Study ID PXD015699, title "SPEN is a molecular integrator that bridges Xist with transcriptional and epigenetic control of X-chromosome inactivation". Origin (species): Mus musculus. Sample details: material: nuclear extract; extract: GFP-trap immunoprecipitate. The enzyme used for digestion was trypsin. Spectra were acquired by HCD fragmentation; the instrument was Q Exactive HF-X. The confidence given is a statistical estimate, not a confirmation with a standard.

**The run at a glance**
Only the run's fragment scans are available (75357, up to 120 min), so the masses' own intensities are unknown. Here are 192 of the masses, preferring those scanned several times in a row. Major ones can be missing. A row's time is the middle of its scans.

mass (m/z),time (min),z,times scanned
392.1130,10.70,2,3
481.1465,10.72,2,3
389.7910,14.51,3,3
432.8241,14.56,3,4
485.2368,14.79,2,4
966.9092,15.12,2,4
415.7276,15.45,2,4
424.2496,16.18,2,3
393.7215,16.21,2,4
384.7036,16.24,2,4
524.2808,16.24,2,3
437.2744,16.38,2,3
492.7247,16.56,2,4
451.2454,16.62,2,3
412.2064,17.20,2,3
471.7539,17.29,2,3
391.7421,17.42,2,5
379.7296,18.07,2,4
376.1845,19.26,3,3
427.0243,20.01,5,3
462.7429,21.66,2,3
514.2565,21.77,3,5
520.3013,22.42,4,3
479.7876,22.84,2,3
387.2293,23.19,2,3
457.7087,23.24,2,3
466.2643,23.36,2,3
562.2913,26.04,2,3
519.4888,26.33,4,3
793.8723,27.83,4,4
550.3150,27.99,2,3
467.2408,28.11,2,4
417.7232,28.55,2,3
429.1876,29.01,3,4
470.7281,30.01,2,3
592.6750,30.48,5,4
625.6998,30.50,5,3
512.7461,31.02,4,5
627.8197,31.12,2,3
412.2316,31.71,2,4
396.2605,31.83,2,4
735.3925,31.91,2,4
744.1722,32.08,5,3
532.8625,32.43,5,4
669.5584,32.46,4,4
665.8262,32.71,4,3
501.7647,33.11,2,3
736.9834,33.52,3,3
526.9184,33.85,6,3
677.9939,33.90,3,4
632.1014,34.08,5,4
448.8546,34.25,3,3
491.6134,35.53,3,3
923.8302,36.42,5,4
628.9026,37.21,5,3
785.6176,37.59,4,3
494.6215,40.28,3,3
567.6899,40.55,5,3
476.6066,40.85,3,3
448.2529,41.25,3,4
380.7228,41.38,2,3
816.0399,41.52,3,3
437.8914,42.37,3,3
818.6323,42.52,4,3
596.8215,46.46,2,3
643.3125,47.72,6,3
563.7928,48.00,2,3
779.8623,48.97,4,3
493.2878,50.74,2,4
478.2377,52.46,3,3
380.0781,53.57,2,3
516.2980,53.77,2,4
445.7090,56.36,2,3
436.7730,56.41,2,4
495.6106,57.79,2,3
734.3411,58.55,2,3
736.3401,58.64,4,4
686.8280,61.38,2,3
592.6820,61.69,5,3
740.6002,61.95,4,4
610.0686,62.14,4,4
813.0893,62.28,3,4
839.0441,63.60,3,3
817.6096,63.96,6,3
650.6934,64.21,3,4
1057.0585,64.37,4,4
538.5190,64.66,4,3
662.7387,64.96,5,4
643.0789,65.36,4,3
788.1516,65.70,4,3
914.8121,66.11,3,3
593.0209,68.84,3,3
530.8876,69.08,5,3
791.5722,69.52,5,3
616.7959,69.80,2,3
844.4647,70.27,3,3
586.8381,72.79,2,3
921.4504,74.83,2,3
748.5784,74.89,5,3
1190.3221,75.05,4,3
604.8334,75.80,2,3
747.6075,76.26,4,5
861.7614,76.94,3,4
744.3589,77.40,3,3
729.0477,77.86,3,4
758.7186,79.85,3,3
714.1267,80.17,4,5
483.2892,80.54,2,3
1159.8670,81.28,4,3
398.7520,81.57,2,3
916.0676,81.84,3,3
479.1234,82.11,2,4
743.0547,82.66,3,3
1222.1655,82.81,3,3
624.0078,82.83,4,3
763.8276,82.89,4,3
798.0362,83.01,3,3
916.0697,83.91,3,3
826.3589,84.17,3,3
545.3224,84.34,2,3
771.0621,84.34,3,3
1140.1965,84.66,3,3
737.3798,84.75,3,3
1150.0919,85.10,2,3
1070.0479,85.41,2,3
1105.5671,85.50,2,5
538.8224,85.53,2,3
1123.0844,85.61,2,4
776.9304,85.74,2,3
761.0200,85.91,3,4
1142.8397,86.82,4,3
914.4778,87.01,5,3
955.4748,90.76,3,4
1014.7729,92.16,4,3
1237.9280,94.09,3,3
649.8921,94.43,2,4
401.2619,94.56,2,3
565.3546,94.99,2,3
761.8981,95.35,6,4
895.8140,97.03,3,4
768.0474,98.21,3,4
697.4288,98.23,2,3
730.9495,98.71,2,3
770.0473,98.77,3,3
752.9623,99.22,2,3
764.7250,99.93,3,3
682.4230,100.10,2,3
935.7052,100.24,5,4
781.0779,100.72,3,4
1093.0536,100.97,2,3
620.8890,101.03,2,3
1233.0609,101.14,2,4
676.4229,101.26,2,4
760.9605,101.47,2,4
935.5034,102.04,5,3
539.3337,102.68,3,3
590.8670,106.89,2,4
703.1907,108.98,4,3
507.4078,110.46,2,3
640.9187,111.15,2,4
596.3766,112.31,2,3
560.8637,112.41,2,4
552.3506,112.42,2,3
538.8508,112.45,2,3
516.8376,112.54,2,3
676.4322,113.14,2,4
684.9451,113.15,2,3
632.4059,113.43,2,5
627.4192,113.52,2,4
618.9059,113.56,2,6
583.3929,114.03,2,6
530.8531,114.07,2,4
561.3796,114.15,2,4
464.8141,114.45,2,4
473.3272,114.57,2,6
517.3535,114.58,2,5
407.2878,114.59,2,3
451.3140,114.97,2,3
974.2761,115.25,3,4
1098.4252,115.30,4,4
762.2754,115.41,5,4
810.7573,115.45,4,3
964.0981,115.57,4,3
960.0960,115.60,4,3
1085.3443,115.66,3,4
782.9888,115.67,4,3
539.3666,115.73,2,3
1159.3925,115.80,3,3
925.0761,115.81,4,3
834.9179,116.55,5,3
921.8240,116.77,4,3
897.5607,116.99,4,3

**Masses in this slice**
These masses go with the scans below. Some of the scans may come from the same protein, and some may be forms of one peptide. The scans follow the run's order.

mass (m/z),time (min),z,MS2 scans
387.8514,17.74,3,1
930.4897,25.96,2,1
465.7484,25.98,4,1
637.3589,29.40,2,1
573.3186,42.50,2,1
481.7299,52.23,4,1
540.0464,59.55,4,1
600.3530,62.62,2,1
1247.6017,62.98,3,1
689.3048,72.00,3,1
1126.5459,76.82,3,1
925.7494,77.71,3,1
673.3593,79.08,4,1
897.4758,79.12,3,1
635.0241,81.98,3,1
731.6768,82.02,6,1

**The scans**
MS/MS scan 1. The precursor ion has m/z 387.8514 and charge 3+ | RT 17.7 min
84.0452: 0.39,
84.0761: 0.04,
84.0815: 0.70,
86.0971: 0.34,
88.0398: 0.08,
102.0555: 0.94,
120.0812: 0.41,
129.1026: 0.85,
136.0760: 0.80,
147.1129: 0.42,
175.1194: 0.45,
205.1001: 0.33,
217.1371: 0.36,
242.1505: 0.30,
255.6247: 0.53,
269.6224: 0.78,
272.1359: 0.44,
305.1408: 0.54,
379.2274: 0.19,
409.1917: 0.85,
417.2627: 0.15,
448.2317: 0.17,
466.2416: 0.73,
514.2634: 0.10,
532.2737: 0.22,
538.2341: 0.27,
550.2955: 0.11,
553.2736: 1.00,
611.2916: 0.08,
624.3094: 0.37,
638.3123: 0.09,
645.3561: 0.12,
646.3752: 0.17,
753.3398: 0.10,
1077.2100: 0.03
Best hit: DRHEASGFSR (0.99)
Peaks accounted for: {"175.1194": "y(1)+", "466.2416": "y(4)+", "553.2736": "y(5)+", "624.3094": "y(6)+", "272.1359": "b(2)+", "409.1917": "b(3)+", "205.1001": "b(3)++", "538.2341": "b(4)+", "269.6224": "b(4)++", "305.1408": "b(5)++", "448.2317": "y(4)-H2O+", "88.0398": "a(1)+", "84.0452": "E-H2O immonium", "102.0555": "E immonium", "120.0812": "F immonium"}

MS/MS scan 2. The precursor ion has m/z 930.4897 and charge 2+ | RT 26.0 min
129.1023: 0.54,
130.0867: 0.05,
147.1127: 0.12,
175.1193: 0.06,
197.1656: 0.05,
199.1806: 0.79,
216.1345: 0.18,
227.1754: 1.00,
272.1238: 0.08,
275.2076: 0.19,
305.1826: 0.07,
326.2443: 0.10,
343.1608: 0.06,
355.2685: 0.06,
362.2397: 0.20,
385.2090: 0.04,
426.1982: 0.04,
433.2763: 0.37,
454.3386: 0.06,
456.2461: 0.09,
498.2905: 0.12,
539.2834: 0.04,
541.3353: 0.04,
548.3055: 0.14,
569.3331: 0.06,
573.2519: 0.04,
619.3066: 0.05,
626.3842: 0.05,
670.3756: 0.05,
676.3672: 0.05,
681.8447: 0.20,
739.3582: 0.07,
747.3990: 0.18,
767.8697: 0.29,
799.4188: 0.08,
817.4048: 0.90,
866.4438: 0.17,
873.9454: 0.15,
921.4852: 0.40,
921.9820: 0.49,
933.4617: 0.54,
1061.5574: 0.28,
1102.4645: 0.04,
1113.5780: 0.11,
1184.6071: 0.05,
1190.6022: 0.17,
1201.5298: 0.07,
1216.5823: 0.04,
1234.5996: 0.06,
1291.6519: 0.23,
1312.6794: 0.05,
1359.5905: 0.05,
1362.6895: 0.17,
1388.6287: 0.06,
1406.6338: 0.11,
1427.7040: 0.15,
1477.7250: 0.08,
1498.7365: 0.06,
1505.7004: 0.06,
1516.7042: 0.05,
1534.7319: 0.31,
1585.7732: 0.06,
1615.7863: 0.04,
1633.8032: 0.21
Best hit: IIVGDATEKGEAQDASKK (0.99)
Peaks accounted for: {"147.1127": "y(1)+", "275.2076": "y(2)+", "362.2397": "y(3)+", "433.2763": "y(4)+", "548.3055": "y(5)+", "676.3672": "y(6)+", "747.3990": "y(7)+", "933.4617": "y(9)+", "1061.5574": "y(10)+", "1190.6022": "y(11)+", "1291.6519": "y(12)+", "1362.6895": "y(13)+", "681.8447": "y(13)++", "1477.7250": "y(14)+", "739.3582": "y(14)++", "1534.7319": "y(15)+", "767.8697": "y(15)++", "1633.8032": "y(16)+", "817.4048": "y(16)++", "873.9454": "y(17)++", "227.1754": "b(2)+", "326.2443": "b(3)+", "498.2905": "b(5)+", "569.3331": "b(6)+", "670.3756": "b(7)+", "799.4188": "b(8)+", "1113.5780": "b(11)+", "1184.6071": "b(12)+", "1312.6794": "b(13)+", "1427.7040": "b(14)+", "1498.7365": "b(15)+", "1585.7732": "b(16)+", "129.1023": "y(1)-H2O+", "130.0867": "y(1)-NH3+", "1615.7863": "y(16)-H2O+", "199.1806": "a(2)+", "541.3353": "a(6)+", "921.4852": "precursor-H2O++", "921.9820": "precursor-NH3++", "216.1345": "int(SK)", "272.1238": "int(VGD)", "343.1608": "int(VGDA)", "385.2090": "int(IVGD)"}

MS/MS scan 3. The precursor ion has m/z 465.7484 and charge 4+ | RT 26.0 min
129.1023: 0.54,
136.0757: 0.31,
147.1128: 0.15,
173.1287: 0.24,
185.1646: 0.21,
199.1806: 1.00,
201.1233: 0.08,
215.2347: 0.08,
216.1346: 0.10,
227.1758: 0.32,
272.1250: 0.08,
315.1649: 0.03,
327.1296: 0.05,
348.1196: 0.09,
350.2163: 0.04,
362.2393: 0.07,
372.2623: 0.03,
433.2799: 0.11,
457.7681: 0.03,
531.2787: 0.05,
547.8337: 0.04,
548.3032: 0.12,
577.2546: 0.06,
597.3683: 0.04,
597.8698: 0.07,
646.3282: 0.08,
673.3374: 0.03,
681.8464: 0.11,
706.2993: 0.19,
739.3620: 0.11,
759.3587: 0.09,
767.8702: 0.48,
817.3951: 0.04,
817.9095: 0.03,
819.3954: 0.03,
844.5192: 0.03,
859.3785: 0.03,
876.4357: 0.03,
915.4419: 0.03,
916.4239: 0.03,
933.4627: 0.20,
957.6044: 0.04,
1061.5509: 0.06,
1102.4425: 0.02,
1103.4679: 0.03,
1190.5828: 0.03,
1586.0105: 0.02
The same neutral mass as scan 2, at another charge and at about the same time. The peaks in common include scan 2's y(5)+, y(9)+, y(10)+, y(11)+, y(13)++, y(14)++, y(15)++ and y(16)++.
Best hit: IIVGDATEKGEAQDASKK (0.99)
Peaks accounted for: {"147.1128": "y(1)+", "362.2393": "y(3)+", "433.2799": "y(4)+", "548.3032": "y(5)+", "876.4357": "y(8)+", "933.4627": "y(9)+", "1061.5509": "y(10)+", "531.2787": "y(10)++", "1190.5828": "y(11)+", "646.3282": "y(12)++", "681.8464": "y(13)++", "739.3620": "y(14)++", "767.8702": "y(15)++", "817.3951": "y(16)++", "227.1758": "b(2)+", "129.1023": "y(1)-H2O+", "915.4419": "y(9)-H2O+", "916.4239": "y(9)-NH3+", "673.3374": "y(13)-NH3++", "759.3587": "y(15)-NH3++", "199.1806": "a(2)+", "216.1346": "int(SK)", "272.1250": "int(VGD)", "315.1649": "int(EKG)"}

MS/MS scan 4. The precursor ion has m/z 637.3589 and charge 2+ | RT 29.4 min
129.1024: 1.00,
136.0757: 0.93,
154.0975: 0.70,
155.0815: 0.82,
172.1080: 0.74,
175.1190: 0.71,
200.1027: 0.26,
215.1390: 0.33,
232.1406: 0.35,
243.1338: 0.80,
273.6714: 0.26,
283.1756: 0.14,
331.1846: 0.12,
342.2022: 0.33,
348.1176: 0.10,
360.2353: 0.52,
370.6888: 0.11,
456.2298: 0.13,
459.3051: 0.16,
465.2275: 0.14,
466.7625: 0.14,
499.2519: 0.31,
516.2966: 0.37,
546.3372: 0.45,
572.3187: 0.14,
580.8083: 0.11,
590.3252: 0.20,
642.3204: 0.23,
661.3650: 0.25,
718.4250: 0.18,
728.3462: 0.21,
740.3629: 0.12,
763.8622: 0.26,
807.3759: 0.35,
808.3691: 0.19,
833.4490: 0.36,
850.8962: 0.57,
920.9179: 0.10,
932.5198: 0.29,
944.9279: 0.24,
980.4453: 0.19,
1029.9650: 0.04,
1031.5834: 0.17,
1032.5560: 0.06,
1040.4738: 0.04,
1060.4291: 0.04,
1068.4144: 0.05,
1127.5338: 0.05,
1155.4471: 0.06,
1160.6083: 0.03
Best hit: LEVVDKTQVSR (0.99)
Peaks accounted for: {"175.1190": "y(1)+", "590.3252": "y(5)+", "718.4250": "y(6)+", "833.4490": "y(7)+", "932.5198": "y(8)+", "466.7625": "y(8)++", "1031.5834": "y(9)+", "516.2966": "y(9)++", "243.1338": "b(2)+", "342.2022": "b(3)+", "572.3187": "y(5)-H2O+", "215.1390": "a(2)+"}

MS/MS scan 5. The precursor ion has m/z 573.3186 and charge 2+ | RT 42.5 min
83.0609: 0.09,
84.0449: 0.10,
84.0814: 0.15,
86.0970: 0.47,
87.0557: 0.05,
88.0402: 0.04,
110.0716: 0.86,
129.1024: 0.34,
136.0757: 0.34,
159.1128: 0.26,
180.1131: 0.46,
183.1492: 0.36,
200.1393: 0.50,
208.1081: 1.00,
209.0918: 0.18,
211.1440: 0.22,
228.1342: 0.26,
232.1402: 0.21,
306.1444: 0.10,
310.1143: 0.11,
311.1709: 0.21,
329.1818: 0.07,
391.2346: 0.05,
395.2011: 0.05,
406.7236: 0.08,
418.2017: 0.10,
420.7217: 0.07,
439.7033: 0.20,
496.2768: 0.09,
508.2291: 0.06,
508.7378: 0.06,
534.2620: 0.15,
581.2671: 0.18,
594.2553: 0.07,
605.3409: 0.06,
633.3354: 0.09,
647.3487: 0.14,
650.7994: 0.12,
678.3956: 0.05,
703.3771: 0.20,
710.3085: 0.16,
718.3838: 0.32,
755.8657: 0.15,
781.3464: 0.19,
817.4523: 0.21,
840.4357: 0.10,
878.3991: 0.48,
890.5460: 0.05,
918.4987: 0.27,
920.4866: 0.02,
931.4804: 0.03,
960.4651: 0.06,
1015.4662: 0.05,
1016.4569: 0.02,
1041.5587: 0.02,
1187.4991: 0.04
Best hit: NLTVALANSSR (0.99)
Peaks accounted for: {"534.2620": "y(5)+", "647.3487": "y(6)+", "718.3838": "y(7)+", "817.4523": "y(8)+", "918.4987": "y(9)+", "228.1342": "b(2)+", "329.1818": "b(3)+", "311.1709": "b(3)-H2O+", "87.0557": "a(1)+", "200.1393": "a(2)+", "86.0970": "L/I immonium"}

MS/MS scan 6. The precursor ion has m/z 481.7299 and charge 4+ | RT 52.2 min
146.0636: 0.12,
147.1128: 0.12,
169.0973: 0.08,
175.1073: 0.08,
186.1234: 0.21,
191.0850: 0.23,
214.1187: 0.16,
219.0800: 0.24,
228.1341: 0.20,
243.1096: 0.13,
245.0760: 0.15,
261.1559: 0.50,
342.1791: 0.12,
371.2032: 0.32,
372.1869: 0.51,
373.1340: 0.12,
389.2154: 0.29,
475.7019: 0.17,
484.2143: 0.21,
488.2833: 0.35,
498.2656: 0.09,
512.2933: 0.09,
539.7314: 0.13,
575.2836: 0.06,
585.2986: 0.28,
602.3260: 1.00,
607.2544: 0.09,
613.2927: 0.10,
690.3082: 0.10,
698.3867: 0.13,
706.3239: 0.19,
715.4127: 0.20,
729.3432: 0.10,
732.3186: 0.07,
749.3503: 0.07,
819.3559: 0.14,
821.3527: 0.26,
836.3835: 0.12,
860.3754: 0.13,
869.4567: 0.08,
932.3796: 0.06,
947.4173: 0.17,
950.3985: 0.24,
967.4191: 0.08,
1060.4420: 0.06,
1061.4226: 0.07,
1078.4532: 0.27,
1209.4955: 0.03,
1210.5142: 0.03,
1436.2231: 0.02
Best hit: MSMKEVDEQMLNVQNK (0.99)
Peaks accounted for: {"147.1128": "y(1)+", "261.1559": "y(2)+", "389.2154": "y(3)+", "488.2833": "y(4)+", "602.3260": "y(5)+", "715.4127": "y(6)+", "219.0800": "b(2)+", "607.2544": "b(5)+", "706.3239": "b(6)+", "821.3527": "b(7)+", "950.3985": "b(8)+", "475.7019": "b(8)++", "1078.4532": "b(9)+", "539.7314": "b(9)++", "1209.4955": "b(10)+", "371.2032": "y(3)-H2O+", "372.1869": "y(3)-NH3+", "585.2986": "y(5)-NH3+", "698.3867": "y(6)-NH3+", "932.3796": "b(8)-H2O+", "1060.4420": "b(9)-H2O+", "1061.4226": "b(9)-NH3+", "191.0850": "a(2)+", "186.1234": "int(NV-CO)", "214.1187": "int(NV)", "228.1341": "int(LN)", "243.1096": "int(QN)", "245.0760": "int(DE)", "342.1791": "int(NVQ)", "373.1340": "int(DEQ)"}

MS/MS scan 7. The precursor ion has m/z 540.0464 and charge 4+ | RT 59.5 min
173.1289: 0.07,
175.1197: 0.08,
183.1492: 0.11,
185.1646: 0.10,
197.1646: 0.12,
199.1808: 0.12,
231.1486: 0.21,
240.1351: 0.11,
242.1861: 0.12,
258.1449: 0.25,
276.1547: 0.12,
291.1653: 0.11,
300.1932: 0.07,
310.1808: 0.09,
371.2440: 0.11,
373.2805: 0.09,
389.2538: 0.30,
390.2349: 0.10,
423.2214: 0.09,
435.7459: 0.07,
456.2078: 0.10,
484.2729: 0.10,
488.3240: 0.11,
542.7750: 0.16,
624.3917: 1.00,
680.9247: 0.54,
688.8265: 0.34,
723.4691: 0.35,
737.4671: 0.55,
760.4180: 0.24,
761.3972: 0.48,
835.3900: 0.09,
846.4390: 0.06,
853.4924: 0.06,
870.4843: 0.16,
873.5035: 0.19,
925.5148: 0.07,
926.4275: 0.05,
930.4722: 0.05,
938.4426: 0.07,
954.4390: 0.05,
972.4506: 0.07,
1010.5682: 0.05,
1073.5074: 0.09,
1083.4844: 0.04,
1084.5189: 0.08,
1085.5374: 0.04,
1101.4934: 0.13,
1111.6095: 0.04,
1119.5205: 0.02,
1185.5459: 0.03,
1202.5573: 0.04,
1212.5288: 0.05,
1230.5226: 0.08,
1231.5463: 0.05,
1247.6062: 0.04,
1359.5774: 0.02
Best hit: VYRDLNVSVTHLIAGEVGSK (0.90)
Peaks accounted for: {"291.1653": "y(3)+", "390.2349": "y(4)+", "760.4180": "y(8)+", "873.5035": "y(9)+", "1010.5682": "y(10)+", "1111.6095": "y(11)+", "761.3972": "b(6)+", "930.4722": "b(8)-NH3+"}

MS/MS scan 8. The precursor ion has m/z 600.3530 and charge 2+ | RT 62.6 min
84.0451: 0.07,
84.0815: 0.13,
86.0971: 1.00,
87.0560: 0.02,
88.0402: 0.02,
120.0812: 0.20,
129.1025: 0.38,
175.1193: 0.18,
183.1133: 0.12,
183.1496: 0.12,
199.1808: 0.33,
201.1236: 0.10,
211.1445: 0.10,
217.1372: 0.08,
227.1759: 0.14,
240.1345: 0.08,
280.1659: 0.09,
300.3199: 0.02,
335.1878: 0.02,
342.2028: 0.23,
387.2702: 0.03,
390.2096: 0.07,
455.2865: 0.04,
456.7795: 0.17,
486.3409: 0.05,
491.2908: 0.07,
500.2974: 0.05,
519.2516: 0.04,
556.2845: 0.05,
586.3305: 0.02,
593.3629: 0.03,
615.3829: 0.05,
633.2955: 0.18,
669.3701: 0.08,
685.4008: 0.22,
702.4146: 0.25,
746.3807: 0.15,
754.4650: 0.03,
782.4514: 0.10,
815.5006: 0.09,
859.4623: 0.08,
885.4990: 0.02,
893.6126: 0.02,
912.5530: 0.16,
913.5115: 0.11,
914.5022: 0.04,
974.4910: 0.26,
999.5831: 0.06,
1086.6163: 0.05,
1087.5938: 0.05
Best hit: LSSPLSEVIVR (0.99)
Peaks accounted for: {"175.1193": "y(1)+", "387.2702": "y(3)+", "486.3409": "y(4)+", "615.3829": "y(5)+", "702.4146": "y(6)+", "815.5006": "y(7)+", "912.5530": "y(8)+", "456.7795": "y(8)++", "999.5831": "y(9)+", "500.2974": "y(9)++", "1086.6163": "y(10)+", "201.1236": "b(2)+", "491.2908": "y(9)-H2O++", "183.1133": "b(2)-H2O+", "183.1496": "int(PL-CO)", "211.1445": "int(PL)", "84.0451": "E-H2O immonium", "86.0971": "L/I immonium"}
Further peaks fit a co-eluting peptide: LLDLLNEGSAR/2 at m/z 600.83, with b(2)+ 227.1759, b(3)+ 342.2028, y(4)+ 390.2096, b(4)+ 455.2865, y(5)+ 519.2516, y(6)+ 633.2955, y(7)+ 746.3807, y(8)+ 859.4623, y(9)+ 974.4910

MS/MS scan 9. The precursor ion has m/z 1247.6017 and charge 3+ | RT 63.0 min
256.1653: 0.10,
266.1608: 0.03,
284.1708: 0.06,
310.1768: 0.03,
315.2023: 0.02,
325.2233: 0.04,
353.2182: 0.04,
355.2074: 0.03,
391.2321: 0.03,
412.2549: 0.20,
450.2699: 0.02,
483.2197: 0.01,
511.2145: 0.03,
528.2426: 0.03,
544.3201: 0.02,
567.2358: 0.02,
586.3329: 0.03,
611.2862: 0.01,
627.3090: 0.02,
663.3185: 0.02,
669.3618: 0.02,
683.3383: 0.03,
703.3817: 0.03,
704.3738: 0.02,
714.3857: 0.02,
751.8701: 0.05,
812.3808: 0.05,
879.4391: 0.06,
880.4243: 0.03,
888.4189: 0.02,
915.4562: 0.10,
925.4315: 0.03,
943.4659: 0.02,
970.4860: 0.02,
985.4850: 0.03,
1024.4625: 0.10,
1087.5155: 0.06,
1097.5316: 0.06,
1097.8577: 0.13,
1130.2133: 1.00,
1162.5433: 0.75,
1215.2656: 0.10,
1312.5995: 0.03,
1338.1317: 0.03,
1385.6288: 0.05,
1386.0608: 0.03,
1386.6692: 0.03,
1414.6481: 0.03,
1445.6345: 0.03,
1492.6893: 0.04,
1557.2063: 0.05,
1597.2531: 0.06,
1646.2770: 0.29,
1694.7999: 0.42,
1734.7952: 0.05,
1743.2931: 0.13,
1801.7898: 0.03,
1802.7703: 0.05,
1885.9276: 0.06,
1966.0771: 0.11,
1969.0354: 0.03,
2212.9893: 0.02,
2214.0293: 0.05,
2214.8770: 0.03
Best hit: AAIPPPVYEEPDRPRS[Phospho]PTGPSNSFLANMGGTVAHK (0.55)
Peaks accounted for: {"284.1708": "y(2)+", "355.2074": "y(3)+", "669.3618": "y(7)+", "985.4850": "y(10)+", "1885.9276": "y(19)+", "943.4659": "y(19)++", "1646.2770": "y(30)++", "1694.7999": "y(31)++", "1743.2931": "y(32)++", "1162.5433": "y(32)+++", "256.1653": "b(3)+", "353.2182": "b(4)+", "450.2699": "b(5)+", "266.1608": "y(2)-H2O+", "1597.2531": "y(30)-H3PO4++", "1734.7952": "y(32)-NH3++", "879.4391": "b(16)-H3PO4++", "325.2233": "a(4)+", "391.2321": "int(PPPV)", "683.3383": "int(PPPVYE)"}

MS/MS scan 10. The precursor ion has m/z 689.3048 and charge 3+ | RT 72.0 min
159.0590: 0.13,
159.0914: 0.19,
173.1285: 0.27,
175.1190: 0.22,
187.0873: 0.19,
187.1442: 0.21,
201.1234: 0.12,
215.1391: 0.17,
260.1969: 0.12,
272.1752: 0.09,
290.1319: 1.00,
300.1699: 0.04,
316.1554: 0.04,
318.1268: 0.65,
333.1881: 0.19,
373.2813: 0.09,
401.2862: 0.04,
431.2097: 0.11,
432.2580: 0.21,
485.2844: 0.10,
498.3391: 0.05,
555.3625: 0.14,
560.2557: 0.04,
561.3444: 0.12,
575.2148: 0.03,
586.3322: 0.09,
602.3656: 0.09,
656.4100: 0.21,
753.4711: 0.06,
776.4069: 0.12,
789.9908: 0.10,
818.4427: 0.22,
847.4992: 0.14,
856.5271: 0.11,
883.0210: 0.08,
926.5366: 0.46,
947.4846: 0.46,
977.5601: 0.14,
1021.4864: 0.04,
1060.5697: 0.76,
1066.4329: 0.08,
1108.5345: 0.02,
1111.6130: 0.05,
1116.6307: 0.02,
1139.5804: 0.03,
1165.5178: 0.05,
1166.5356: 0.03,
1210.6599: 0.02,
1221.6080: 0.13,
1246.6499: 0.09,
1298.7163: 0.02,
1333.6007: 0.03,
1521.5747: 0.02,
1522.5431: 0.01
Best hit: SLDGSGSEPAVCE[Dehydrated]M[Oxidation]CGIVGTR (0.85)
Peaks accounted for: {"175.1190": "y(1)+", "333.1881": "y(3)+", "432.2580": "y(4)+", "602.3656": "y(6)+", "1066.4329": "y(10)+", "1165.5178": "y(11)+", "1333.6007": "y(13)+", "201.1234": "b(2)+", "316.1554": "b(3)+", "1521.5747": "b(16)+", "173.1285": "a(2)+"}

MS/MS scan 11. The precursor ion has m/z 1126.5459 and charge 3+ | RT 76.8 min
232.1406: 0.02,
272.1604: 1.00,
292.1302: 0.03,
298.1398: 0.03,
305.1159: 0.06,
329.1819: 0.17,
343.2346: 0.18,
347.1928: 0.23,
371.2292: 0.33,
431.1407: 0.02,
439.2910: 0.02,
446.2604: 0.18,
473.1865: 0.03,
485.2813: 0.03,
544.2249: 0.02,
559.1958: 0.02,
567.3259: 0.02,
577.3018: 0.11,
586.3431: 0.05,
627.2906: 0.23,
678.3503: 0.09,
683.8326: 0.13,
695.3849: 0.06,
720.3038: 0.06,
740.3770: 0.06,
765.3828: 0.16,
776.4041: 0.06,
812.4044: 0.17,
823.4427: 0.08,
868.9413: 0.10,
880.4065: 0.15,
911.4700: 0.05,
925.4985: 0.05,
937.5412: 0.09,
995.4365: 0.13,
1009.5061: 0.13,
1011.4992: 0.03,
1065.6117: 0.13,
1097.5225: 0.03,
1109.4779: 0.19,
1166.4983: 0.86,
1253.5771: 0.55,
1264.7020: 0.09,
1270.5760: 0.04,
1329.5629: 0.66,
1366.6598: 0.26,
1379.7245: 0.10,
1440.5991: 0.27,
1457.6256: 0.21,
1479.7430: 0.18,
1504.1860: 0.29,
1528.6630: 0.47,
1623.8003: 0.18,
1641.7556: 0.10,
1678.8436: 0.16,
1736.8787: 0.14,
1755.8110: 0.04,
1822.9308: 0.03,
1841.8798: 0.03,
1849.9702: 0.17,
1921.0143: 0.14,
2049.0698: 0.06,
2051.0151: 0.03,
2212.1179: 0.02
Best hit: SALVPAERLQQADEDLLAQYGNDDSTMVEAK (0.99)
Peaks accounted for: {"347.1928": "y(3)+", "446.2604": "y(4)+", "577.3018": "y(5)+", "678.3503": "y(6)+", "765.3828": "y(7)+", "880.4065": "y(8)+", "995.4365": "y(9)+", "1109.4779": "y(10)+", "1166.4983": "y(11)+", "1329.5629": "y(12)+", "1457.6256": "y(13)+", "1528.6630": "y(14)+", "1641.7556": "y(15)+", "1504.1860": "y(27)++", "272.1604": "b(3)+", "371.2292": "b(4)+", "937.5412": "b(9)+", "1065.6117": "b(10)+", "1264.7020": "b(12)+", "1379.7245": "b(13)+", "1623.8003": "b(15)+", "812.4044": "b(15)++", "1736.8787": "b(16)+", "868.9413": "b(16)++", "1849.9702": "b(17)+", "925.4985": "b(17)++", "1921.0143": "b(18)+", "2049.0698": "b(19)+", "2212.1179": "b(20)+", "329.1819": "y(3)-H2O+", "1440.5991": "y(13)-NH3+", "720.3038": "y(13)-H2O++", "343.2346": "a(4)+", "292.1302": "int(QY)", "298.1398": "int(PAE)", "431.1407": "int(ADED)", "473.1865": "int(DEDL)", "567.3259": "int(PAERL)", "695.3849": "int(PAERLQ)"}

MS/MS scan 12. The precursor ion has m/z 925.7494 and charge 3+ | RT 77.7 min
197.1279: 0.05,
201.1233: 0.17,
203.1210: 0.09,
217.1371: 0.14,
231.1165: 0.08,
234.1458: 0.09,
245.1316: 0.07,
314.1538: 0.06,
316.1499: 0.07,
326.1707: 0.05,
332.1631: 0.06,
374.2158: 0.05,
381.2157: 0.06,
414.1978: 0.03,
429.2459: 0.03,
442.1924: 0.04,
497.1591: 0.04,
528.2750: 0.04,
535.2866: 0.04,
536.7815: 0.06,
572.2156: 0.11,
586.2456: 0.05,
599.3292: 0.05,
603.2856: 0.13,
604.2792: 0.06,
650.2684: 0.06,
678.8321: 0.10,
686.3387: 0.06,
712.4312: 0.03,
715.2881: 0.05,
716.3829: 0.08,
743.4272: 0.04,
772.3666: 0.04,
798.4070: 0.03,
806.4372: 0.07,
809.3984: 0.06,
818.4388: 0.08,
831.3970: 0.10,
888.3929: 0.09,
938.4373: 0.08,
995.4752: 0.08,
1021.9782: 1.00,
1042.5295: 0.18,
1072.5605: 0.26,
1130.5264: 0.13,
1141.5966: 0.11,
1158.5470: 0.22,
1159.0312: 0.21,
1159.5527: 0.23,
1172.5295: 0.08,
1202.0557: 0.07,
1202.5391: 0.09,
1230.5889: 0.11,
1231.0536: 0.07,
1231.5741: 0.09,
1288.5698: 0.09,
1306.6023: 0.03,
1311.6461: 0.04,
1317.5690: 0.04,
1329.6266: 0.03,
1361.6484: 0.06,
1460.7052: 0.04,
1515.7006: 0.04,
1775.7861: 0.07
Best hit: SLDGSGSEPAVCE[Dehydrated]M[Oxidation]CGIVGTREAFFSK (0.30)
Peaks accounted for: {"234.1458": "y(2)+", "381.2157": "y(3)+", "528.2750": "y(4)+", "599.3292": "y(5)+", "1042.5295": "y(9)+", "1141.5966": "y(10)+", "1775.7861": "y(16)+", "888.3929": "y(16)++", "1021.9782": "y(19)++", "1158.5470": "y(22)++", "1202.0557": "y(23)++", "201.1233": "b(2)+", "316.1499": "b(3)+", "772.3666": "y(14)-H2O++", "442.1924": "b(5)-H2O+", "586.2456": "b(7)-H2O+", "715.2881": "b(8)-H2O+"}

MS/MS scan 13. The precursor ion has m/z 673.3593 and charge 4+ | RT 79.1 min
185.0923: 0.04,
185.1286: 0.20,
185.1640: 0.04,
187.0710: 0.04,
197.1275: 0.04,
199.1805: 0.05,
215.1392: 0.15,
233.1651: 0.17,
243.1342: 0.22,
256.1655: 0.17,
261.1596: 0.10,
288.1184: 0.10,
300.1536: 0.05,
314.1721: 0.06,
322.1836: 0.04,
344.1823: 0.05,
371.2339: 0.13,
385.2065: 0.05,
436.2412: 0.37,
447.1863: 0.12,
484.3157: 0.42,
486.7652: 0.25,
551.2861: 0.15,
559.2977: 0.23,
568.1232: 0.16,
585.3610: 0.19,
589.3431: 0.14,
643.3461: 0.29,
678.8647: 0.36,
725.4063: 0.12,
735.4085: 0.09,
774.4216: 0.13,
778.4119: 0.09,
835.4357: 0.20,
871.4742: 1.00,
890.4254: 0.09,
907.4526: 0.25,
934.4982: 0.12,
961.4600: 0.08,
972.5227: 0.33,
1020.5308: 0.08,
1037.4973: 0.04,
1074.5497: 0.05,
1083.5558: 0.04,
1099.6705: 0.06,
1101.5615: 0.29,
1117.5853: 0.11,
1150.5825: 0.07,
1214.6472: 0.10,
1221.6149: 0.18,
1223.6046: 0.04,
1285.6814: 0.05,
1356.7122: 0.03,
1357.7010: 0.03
Best hit: LFKPSFDVTDALAALETPNAASQKR (0.99)
Peaks accounted for: {"589.3431": "y(5)+", "774.4216": "y(7)+", "871.4742": "y(8)+", "436.2412": "y(8)++", "972.5227": "y(9)+", "486.7652": "y(9)++", "1101.5615": "y(10)+", "551.2861": "y(10)++", "1214.6472": "y(11)+", "1285.6814": "y(12)+", "643.3461": "y(12)++", "1356.7122": "y(13)+", "678.8647": "y(13)++", "735.4085": "y(14)++", "261.1596": "b(2)+", "835.4357": "b(7)+", "934.4982": "b(8)+", "1150.5825": "b(10)+", "1221.6149": "b(11)+", "322.1836": "y(6)-NH3++", "1083.5558": "y(10)-H2O+", "233.1651": "a(2)+", "185.0923": "int(PS)", "185.1286": "int(AL)", "187.0710": "int(DA)", "215.1392": "int(LE-CO)", "243.1342": "int(LE)", "256.1655": "int(ALA)", "288.1184": "int(TDA)", "300.1536": "int(DAL)", "314.1721": "int(ALE)", "344.1823": "int(LET)", "385.2065": "int(AALE)", "447.1863": "int(PSFD)"}

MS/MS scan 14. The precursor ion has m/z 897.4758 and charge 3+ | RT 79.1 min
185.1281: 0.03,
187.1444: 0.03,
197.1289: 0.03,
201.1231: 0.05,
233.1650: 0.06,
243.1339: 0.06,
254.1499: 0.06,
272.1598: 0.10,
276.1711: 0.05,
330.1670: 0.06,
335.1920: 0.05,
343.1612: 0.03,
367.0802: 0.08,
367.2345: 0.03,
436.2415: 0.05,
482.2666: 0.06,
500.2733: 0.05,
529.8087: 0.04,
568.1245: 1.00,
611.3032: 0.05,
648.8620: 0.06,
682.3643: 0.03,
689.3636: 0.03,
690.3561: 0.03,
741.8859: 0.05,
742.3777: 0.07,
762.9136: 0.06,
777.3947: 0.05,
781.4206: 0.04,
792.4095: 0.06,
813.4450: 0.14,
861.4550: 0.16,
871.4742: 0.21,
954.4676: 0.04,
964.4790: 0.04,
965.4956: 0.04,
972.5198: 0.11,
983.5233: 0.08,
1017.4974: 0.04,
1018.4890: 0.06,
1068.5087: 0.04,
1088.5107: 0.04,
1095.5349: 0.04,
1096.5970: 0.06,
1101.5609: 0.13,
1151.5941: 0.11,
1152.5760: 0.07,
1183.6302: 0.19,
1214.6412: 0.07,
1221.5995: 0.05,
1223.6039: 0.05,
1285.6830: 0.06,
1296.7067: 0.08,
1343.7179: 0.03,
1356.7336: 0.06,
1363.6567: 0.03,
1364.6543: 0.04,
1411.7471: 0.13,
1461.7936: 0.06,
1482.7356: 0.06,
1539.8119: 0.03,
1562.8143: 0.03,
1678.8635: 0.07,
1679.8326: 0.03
The same neutral mass as scan 13, at another charge and at about the same time. The peaks in common include that scan's b(11)+, y(8)+, y(8)++, y(9)+, y(10)+, y(11)+, y(12)+ and y(13)+.
Best hit: LFKPSFDVTDALAALETPNAASQKR (0.90)
Peaks accounted for: {"871.4742": "y(8)+", "436.2415": "y(8)++", "972.5198": "y(9)+", "1101.5609": "y(10)+", "1214.6412": "y(11)+", "1285.6830": "y(12)+", "1356.7336": "y(13)+", "1151.5941": "y(22)++", "1221.5995": "b(11)+", "611.3032": "b(11)++", "233.1650": "a(2)+"}

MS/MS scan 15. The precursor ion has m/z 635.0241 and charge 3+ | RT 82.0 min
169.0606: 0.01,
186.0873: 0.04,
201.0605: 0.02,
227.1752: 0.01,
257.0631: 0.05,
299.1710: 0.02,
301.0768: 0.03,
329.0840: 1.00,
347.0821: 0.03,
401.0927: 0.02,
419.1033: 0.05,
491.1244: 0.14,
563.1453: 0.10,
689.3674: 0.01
Best hit: LIEGLTFQGLDSLEVLR (0.60)
Peaks accounted for: {"689.3674": "y(12)++", "227.1752": "b(2)+"}

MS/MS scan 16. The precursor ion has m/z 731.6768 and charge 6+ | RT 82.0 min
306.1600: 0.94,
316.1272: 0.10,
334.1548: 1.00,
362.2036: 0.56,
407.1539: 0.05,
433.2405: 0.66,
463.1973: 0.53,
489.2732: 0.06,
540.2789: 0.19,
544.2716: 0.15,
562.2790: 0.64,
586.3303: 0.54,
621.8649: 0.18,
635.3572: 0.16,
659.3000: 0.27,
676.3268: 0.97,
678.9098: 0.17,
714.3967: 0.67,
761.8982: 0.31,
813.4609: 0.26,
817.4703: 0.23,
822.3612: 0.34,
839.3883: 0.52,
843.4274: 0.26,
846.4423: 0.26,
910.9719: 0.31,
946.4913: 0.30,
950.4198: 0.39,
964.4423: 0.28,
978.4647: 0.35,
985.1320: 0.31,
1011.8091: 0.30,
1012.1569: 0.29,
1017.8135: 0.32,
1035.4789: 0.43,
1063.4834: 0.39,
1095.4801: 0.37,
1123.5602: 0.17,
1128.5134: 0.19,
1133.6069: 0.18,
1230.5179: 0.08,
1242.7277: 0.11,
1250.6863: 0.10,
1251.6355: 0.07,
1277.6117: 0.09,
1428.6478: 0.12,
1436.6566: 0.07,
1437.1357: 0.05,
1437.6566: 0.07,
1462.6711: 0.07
Best hit: FWEVISDEHGIDPTGTYHGDSDLQLDRISVYYNEATGGK (0.90)
Peaks accounted for: {"362.2036": "y(4)+", "433.2405": "y(5)+", "562.2790": "y(6)+", "676.3268": "y(7)+", "839.3883": "y(8)+", "843.4274": "y(15)++", "334.1548": "b(2)+", "463.1973": "b(3)+", "1428.6478": "b(12)+", "544.2716": "y(6)-H2O+", "659.3000": "y(7)-NH3+", "822.3612": "y(8)-NH3+", "306.1600": "a(2)+", "316.1272": "int(WE)", "407.1539": "int(YNE)"}

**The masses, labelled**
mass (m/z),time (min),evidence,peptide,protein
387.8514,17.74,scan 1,DRHEASGFSR,Rbm17
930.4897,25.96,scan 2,IIVGDATEKGEAQDASKK,Rbm17
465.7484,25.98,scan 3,IIVGDATEKGEAQDASKK,Rbm17
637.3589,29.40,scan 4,LEVVDKTQVSR,L3mbtl2
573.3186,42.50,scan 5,NLTVALANSSR,Topbp1
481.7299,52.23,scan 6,MSMKEVDEQMLNVQNK,Tubb5 (or a close relative)
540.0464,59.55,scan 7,VYRDLNVSVTHLIAGEVGSK,Topbp1
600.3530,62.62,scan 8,LSSPLSEVIVR,Topbp1
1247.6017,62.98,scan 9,AAIPPPVYEEPDRPRS[Phospho]PTGPSNSFLANMGGTVAHK (uncertain),"Rbm17, if the peptide is right"
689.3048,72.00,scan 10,SLDGSGSEPAVCE[Dehydrated]M[Oxidation]CGIVGTR,L3mbtl2
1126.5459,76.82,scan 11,SALVPAERLQQADEDLLAQYGNDDSTMVEAK,Topbp1
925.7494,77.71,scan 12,SLDGSGSEPAVCE[Dehydrated]M[Oxidation]CGIVGTREAFFSK (only a guess),"L3mbtl2, if the peptide is right"
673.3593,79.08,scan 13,LFKPSFDVTDALAALETPNAASQKR,Topbp1
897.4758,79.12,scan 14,LFKPSFDVTDALAALETPNAASQKR,Topbp1
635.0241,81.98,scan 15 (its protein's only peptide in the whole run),LIEGLTFQGLDSLEVLR (uncertain),"Lrig1, if the peptide is right (rests on one peptide)"
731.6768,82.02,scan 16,FWEVISDEHGIDPTGTYHGDSDLQLDRISVYYNEATGGK,Tubb5

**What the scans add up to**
- Scans 1, 2 and 3: 2 peptides of Splicing factor 45 (Rbm17, Q8JZX4). These scans cover residues 140-149 and 277-294 of its 405 residues. Scan 9 may belong here too.
- Scans 4 and 10: 2 peptides of Lethal(3)malignant brain tumor-like protein 2 (L3mbtl2, P59178). These scans cover residues 79-99 and 329-339 of its 703 residues. Scan 12 may belong here too.
- Scans 5, 7, 8, 11, 13 and 14: 5 peptides of DNA topoisomerase 2-binding protein 1 (Topbp1, Q6ZQF0). These scans cover residues 135-154, 473-503, 835-859 and 861-882 of its 1515 residues.
- Scans 6 and 16: 2 peptides of Tubulin beta-5 chain (Tubb5, P99024). These scans cover residues 20-58 and 321-336 of its 444 residues. 1 of the peptides could also come from a close relative.